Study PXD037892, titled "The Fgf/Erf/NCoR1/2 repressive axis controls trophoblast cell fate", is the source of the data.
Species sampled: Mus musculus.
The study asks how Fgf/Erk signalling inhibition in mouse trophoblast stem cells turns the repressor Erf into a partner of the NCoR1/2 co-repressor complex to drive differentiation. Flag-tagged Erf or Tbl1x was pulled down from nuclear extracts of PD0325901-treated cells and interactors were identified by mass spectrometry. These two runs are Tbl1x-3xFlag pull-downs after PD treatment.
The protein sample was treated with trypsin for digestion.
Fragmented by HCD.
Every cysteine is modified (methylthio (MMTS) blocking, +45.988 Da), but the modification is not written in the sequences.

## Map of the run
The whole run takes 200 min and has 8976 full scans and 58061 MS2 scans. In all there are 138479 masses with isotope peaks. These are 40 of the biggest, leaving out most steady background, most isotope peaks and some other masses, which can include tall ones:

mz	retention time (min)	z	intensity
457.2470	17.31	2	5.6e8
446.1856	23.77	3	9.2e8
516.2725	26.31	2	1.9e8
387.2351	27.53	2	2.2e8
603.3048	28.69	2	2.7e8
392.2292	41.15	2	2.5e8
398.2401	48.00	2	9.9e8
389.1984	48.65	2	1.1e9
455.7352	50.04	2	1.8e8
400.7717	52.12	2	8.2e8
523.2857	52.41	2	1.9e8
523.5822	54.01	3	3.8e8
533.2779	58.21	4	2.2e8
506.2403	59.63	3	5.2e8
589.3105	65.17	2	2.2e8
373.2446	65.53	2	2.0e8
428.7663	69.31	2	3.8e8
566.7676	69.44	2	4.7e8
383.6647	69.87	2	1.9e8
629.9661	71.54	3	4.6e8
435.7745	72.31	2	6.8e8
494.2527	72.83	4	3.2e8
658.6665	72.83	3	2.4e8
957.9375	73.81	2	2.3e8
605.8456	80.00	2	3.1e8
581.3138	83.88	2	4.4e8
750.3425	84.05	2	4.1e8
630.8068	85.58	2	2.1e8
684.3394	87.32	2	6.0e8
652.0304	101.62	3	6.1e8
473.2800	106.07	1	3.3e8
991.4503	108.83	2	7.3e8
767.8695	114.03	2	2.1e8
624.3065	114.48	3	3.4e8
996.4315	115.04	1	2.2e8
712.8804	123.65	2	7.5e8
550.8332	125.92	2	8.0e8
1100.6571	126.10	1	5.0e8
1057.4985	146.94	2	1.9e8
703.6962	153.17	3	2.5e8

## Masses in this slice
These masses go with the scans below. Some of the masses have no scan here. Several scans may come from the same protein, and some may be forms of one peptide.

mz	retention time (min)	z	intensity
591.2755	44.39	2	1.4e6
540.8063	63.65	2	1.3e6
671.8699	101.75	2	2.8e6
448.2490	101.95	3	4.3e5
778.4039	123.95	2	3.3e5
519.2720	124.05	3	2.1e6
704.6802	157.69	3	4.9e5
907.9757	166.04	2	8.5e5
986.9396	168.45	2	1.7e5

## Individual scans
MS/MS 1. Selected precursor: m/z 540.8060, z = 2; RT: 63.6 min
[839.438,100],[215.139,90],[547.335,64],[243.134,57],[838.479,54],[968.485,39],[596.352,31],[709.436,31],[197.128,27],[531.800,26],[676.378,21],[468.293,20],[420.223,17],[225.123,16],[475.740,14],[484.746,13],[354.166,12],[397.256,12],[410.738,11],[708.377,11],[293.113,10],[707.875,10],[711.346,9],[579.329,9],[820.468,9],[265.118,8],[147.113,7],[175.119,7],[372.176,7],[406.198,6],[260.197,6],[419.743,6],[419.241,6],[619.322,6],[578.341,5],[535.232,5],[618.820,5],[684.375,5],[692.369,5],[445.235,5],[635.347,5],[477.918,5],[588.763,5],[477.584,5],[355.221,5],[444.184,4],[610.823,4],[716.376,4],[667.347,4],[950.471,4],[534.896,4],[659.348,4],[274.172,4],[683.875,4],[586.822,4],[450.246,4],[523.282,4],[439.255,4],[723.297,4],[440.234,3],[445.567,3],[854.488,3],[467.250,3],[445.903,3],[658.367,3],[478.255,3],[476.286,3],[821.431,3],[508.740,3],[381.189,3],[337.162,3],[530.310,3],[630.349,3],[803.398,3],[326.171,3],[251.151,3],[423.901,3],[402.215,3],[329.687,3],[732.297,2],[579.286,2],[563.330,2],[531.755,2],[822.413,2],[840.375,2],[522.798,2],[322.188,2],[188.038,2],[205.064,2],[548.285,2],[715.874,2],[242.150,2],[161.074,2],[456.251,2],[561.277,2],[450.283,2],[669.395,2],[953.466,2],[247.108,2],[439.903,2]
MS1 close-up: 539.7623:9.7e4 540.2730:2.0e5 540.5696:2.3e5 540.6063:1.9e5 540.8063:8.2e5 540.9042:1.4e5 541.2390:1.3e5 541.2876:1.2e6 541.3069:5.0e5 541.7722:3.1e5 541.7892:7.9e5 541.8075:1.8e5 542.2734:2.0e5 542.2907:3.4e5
Sequence: EIEIQAHLK (prob. 0.99)
Ion assignments:
147.113,y1
215.139,a2
225.123,b2-18
242.150,int IQ
243.134,b2
251.151,int HL
260.197,y2
322.188,int AHL
337.162,int QAH
354.166,b3-18
355.221,y6^2+
372.176,b3
397.256,y3
410.738,y7-18^2+
419.743,y7^2+
450.246,int IQAH
467.250,b4-18
468.293,y4
476.286,y8^2+
531.800,prec-18^2+
579.329,y5-17
596.352,y5
709.436,y6
803.398,b7-18
820.468,y7-18
838.479,y7
Another precursor seems to contribute: IEYEPFRK (2+), giving b3 406.198, y3 450.283, y4 547.335, y5 676.378, y6 839.438, y7 968.485

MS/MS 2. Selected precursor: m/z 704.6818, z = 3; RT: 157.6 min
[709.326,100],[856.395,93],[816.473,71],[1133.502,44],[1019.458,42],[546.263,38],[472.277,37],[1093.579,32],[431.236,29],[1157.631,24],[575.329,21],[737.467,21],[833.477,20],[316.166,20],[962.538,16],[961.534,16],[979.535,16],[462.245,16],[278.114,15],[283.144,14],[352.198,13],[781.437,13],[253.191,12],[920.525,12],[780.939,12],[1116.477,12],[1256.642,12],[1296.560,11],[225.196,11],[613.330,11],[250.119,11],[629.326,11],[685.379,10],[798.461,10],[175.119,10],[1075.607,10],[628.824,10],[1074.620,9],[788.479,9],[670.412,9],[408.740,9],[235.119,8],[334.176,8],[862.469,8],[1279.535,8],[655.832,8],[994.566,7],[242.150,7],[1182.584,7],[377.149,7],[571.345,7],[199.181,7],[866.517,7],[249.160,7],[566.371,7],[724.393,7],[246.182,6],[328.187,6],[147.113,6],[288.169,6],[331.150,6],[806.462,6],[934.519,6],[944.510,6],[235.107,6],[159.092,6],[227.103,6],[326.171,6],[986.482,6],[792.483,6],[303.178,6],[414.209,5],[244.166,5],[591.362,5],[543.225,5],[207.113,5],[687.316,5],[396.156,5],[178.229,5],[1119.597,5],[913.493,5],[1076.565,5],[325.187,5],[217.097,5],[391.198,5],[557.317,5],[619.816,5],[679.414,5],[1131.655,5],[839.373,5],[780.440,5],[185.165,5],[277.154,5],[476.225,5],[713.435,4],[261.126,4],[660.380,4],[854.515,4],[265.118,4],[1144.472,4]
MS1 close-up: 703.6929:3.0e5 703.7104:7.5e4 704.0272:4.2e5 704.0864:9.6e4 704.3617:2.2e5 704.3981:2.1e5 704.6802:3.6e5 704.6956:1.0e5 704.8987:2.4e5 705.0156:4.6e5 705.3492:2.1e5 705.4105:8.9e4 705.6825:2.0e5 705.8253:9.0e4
Sequence: HPNILQLYNYFYDQQR (prob. 0.99)
Ion assignments:
175.119,y1
235.119,b2
242.150,int LQ
249.160,int LY-28
250.119,int YN-28
277.154,int LY
278.114,int YN
288.169,b5^2+
303.178,y2
325.187,int PNI
331.150,b3-18
352.198,b6^2+
391.198,int LYN
408.740,b7^2+
414.209,y3-17
431.236,y3
462.245,b4
546.263,y4
557.317,b5-18
575.329,b5
619.816,b10-18^2+
628.824,b10^2+
629.326,b10^2+ iso1
679.414,int PNILQL
685.379,b6-18
709.326,y5
788.479,a7
798.461,b7-18
816.473,b7
839.373,y6-17
856.395,y6
961.534,b8-18
962.538,b8-18 iso1
979.535,b8
1019.458,y7
1093.579,b9
1116.477,y8-17
1133.502,y8
1256.642,b10
1279.535,y9-17
1296.560,y9

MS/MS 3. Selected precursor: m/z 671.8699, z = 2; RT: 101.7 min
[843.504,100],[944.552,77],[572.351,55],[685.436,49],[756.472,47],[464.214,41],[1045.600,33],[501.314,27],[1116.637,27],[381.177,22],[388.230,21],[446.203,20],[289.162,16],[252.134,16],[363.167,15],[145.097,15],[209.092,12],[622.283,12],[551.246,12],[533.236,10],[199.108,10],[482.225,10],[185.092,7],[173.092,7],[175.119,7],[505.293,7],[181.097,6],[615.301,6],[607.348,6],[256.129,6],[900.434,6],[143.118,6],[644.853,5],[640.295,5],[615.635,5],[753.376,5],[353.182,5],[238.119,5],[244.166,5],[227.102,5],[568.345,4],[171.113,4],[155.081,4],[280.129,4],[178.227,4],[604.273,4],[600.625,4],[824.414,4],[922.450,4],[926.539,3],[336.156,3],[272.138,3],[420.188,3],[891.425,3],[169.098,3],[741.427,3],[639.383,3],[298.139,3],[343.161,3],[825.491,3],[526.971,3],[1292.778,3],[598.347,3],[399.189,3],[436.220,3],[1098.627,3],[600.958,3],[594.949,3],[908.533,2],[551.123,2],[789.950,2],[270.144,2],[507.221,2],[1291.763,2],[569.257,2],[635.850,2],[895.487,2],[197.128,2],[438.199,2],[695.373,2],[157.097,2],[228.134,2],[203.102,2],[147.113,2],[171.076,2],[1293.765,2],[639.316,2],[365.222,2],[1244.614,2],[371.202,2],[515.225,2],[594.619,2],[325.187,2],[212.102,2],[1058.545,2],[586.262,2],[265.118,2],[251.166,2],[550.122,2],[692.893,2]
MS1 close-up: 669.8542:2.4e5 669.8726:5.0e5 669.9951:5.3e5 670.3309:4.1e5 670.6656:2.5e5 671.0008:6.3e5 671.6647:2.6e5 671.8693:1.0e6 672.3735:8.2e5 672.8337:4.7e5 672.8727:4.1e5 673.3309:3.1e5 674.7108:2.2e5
Sequence: EPATTSALALVNR (prob. 0.99)
Ion assignments:
145.097,int AT-28
155.081,int AT-18
169.098,int PA
173.092,int AT
175.119,y1
185.092,int TT-18
199.108,a2
203.102,int TT
209.092,b2-18
227.102,b2
270.144,a3
272.138,y2-17
280.129,b3-18
289.162,y2
298.139,b3
371.202,y3-17
381.177,b4-18
388.230,y3
399.189,b4
482.225,b5-18
501.314,y4
569.257,b6-18
572.351,y5
598.347,y12-18^2+
607.348,y12^2+
640.295,b7-18
685.436,y6
753.376,b8-18
756.472,y7
824.414,b9-18
825.491,y8-18
843.504,y8
926.539,y9-18
944.552,y9
1045.600,y10
1098.627,y11-18
1116.637,y11

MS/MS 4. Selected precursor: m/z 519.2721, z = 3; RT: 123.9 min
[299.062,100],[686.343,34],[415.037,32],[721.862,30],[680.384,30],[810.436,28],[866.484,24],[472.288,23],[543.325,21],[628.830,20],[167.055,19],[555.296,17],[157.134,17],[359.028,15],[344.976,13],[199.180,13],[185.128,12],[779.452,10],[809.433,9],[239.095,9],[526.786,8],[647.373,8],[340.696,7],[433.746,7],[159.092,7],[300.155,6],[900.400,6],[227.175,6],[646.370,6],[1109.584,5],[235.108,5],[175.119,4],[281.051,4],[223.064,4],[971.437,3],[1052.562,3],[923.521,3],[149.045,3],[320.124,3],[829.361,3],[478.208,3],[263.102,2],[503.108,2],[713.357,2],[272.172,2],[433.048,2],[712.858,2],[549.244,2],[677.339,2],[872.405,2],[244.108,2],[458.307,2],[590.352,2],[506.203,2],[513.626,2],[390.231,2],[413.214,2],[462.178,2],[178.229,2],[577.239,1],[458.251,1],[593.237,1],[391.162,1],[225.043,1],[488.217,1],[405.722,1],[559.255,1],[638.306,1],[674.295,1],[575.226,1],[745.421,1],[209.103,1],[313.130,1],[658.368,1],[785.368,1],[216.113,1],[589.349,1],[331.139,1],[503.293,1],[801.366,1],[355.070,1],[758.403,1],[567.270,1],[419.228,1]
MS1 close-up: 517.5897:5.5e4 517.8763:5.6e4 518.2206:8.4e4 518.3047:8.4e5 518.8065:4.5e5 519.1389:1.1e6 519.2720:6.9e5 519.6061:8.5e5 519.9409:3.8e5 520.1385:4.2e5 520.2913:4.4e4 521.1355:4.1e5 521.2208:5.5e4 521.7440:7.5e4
Sequence: IADFGWSVHAPSLR (prob. 0.99)
Ion assignments:
157.134,a2
159.092,imm(W)
175.119,y1
185.128,b2
209.103,int HA
216.113,int GW-28
235.108,int DF-28
244.108,int GW
263.102,int DF
300.155,b3
313.130,int GWS-18
320.124,int DFG
331.139,int GWS
340.696,y6^2+
390.231,y7^2+
391.162,int ADFG
433.746,y8^2+
472.288,y4
478.208,int FGWS
506.203,int DFGW
526.786,y9^2+
543.325,y5
555.296,y10^2+
628.830,y11^2+
677.339,y12-18^2+
680.384,y6
686.343,y12^2+
712.858,y13-18^2+
713.357,y13-18^2+ iso1
721.862,y13^2+
779.452,y7
866.484,y8
1052.562,y9
1109.584,y10

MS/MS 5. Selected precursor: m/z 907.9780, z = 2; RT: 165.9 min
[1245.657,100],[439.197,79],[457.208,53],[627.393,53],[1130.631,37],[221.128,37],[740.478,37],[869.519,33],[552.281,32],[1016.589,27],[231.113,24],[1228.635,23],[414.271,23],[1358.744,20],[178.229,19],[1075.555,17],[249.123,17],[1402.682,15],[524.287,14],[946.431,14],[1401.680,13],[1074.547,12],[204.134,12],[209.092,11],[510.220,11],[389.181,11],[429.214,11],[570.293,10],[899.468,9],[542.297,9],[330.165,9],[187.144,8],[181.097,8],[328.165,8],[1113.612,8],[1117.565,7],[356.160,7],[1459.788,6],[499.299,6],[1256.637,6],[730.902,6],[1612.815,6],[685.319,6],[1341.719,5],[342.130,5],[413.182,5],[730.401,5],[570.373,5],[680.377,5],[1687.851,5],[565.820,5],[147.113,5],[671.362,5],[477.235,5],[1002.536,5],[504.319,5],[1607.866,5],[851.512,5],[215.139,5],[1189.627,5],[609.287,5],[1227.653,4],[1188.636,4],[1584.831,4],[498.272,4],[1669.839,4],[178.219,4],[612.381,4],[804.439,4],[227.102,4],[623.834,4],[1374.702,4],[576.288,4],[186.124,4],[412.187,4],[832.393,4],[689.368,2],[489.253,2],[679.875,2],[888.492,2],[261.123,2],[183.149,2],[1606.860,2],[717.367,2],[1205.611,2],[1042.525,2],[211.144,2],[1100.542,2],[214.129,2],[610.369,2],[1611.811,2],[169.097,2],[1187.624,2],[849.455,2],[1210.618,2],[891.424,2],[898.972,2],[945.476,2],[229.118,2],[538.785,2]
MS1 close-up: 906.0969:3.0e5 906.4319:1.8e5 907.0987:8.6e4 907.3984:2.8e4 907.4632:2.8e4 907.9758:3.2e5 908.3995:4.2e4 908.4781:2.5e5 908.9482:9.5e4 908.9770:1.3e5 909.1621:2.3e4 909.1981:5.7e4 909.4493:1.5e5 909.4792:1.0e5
Sequence: [Gln->pyro-Glu]-QPFTIDNFEIGRPLGK (prob. 0.99)
Ion assignments:
147.113,y1
181.097,a2
183.149,int PL-28
186.124,y2-18
187.144,int TI-28
204.134,y2
209.092,b2
211.144,int PL
214.129,int GR
215.139,int TI
221.128,int FT-28
229.118,int ID
231.113,int FT-18
249.123,int FT
328.165,a3
330.165,int TID
356.160,b3
414.271,y4
429.214,a4
439.197,b4-18
457.208,b4
477.235,int FTID
542.297,a5
552.281,b5-18
565.820,y10^2+
570.293,b5
570.373,y5
610.369,y6-17
627.393,y6
671.362,y12-17^2+
679.875,y12^2+
685.319,b6
730.401,y13^2+
730.902,y13^2+ iso1
740.478,y7
851.512,y8-18
869.519,y8
898.972,prec-18^2+
899.468,prec-17^2+
946.431,b8
1016.589,y9
1113.612,y10-17
1130.631,y10
1227.653,y11-18
1228.635,y11-17
1245.657,y11
1341.719,y12-17
1358.744,y12
1401.680,b12
1402.682,b12 iso1
1459.788,y13
1606.860,y14
1611.811,b14

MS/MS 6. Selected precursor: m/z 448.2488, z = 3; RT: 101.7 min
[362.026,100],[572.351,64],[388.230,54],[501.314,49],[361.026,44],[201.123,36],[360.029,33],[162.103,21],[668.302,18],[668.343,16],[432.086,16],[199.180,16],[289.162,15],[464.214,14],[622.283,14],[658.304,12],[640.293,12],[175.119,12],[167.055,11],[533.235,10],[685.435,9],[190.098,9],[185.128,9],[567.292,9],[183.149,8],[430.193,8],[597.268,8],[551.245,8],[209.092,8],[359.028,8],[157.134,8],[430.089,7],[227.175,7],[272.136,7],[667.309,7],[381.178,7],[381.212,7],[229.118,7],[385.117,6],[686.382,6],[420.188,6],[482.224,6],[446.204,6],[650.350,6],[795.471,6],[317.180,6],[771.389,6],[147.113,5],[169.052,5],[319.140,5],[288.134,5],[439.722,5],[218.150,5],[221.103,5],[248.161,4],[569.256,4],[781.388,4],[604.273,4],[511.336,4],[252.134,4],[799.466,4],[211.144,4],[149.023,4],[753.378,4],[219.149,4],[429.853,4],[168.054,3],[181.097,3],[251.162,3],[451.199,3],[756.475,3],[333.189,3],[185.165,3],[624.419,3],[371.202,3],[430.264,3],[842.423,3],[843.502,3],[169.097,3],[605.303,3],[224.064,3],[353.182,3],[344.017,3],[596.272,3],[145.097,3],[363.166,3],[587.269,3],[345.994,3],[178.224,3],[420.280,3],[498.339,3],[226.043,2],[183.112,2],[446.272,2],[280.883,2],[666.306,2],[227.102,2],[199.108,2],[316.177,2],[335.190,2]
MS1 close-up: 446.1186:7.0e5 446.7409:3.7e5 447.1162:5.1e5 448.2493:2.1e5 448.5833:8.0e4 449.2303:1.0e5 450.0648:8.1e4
The same neutral mass as scan 3, in a different charge state and at about the same time. The peaks in common include that scan's y1, y2, y3, y4, y5, y6, y7 and y8.
Sequence: EPATTSALALVNR (prob. 0.99)
Ion assignments:
175.119,y1
199.108,a2
209.092,b2-18
227.102,b2
251.162,y4^2+
272.136,y2-17
289.162,y2
371.202,y3-17
381.178,b4-18
388.230,y3
482.224,b5-18
501.314,y4
569.256,b6-18
572.351,y5
587.269,b6
640.293,b7-18
658.304,b7
685.435,y6
753.378,b8-18
756.475,y7
771.389,b8
842.423,b9
843.502,y8

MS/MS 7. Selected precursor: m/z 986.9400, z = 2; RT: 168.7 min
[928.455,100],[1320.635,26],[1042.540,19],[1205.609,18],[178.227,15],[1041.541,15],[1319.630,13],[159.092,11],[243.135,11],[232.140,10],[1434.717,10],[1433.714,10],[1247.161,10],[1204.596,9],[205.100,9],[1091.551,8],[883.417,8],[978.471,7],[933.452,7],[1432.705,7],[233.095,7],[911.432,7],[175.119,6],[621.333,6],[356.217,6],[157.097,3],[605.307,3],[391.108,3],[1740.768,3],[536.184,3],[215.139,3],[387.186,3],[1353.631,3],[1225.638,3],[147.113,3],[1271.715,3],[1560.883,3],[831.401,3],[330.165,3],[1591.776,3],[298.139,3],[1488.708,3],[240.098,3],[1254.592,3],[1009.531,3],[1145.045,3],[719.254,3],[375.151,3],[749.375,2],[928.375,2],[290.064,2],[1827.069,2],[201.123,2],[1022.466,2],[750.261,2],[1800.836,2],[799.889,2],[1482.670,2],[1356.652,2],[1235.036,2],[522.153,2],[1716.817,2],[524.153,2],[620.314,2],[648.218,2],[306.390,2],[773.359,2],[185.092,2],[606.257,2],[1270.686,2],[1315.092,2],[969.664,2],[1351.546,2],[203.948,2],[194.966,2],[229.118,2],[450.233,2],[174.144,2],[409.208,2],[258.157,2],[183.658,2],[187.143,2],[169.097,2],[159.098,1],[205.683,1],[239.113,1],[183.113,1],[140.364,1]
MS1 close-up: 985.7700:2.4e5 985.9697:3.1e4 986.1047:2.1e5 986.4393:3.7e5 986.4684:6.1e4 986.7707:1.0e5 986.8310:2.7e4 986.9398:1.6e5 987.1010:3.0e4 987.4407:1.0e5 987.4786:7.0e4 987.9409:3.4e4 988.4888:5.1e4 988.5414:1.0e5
Sequence: TMCGTLDYLPPEMIEGR with an M+1 precursor (prob. 0.99)
Ion assignments:
175.119,y1
205.100,a2
232.140,y2
233.095,b2
330.165,int TLD
387.186,int GTLD
522.153,b5-18
605.307,y5
750.261,b7-18
831.401,y7
911.432,y8-17
928.455,y8
1041.541,y9
1042.540,y9 iso1
1204.596,y10
1205.609,y10 iso1
1319.630,y11
1320.635,y11 iso1
1432.705,y12
1433.714,y12 iso1
1434.717,y12 iso2

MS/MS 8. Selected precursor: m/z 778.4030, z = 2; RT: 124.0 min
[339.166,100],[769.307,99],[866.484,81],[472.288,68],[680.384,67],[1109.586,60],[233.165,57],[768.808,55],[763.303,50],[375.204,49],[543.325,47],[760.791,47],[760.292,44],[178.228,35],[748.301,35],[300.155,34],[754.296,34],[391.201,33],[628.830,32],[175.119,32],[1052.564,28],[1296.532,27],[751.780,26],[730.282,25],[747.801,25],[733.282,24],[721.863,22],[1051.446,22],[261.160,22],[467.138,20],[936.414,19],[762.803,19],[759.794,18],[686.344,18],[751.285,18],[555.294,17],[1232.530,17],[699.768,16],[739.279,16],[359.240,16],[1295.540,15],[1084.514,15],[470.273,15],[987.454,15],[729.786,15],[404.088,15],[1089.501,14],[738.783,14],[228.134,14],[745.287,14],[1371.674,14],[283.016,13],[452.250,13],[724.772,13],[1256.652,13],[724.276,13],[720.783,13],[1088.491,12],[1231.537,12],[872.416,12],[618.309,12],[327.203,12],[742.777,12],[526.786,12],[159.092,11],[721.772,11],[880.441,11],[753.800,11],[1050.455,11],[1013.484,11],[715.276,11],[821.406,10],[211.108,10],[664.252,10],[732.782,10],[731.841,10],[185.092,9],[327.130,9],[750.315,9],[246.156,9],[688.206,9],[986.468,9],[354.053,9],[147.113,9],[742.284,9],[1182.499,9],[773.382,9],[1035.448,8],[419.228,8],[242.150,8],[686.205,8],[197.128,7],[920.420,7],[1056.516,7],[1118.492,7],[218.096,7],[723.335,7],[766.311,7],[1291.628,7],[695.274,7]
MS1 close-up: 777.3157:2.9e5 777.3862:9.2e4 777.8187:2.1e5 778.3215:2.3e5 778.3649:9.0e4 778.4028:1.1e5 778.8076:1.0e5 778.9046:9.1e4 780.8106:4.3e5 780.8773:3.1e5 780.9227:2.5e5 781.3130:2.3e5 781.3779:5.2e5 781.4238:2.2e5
The same neutral mass as scan 4, in a different charge state and at about the same time. Recurring here: scan 4's y8, y9, y9^2+, y10, y10^2+, y11^2+, y12^2+ and y13^2+.
Sequence: IADFGWSVHAPSLR (prob. 0.99)
Ion assignments:
159.092,imm(W)
175.119,y1
300.155,b3
472.288,y4
526.786,y9^2+
543.325,y5
555.294,y10^2+
628.830,y11^2+
680.384,y6
686.344,y12^2+
721.863,y13^2+
866.484,y8
1013.484,b9
1052.564,y9
1084.514,b10
1109.586,y10
1256.652,y11
1371.674,y12

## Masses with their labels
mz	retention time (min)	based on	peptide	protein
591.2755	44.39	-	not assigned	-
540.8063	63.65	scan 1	EIEIQAHLK	Aurkb
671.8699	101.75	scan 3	EPATTSALALVNR	Aurkb
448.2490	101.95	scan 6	EPATTSALALVNR	Aurkb
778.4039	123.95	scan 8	IADFGWSVHAPSLR	Aurkb
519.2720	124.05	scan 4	IADFGWSVHAPSLR	Aurkb
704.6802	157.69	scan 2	HPNILQLYNYFYDQQR	Aurkb
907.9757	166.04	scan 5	[Gln->pyro-Glu]-QPFTIDNFEIGRPLGK	Aurkb
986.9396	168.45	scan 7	TMCGTLDYLPPEMIEGR with an M+1 precursor	Aurkb (or a close relative)

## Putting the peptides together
- Scans 1, 2, 3, 4, 5, 6, 7 and 8: 6 peptides of Aurora kinase B (Aurkb, O70126). These scans cover residues 32-44, 75-90, 130-154, 221-234 and 237-253 of its 345 residues. 1 of the peptides could also come from a close relative.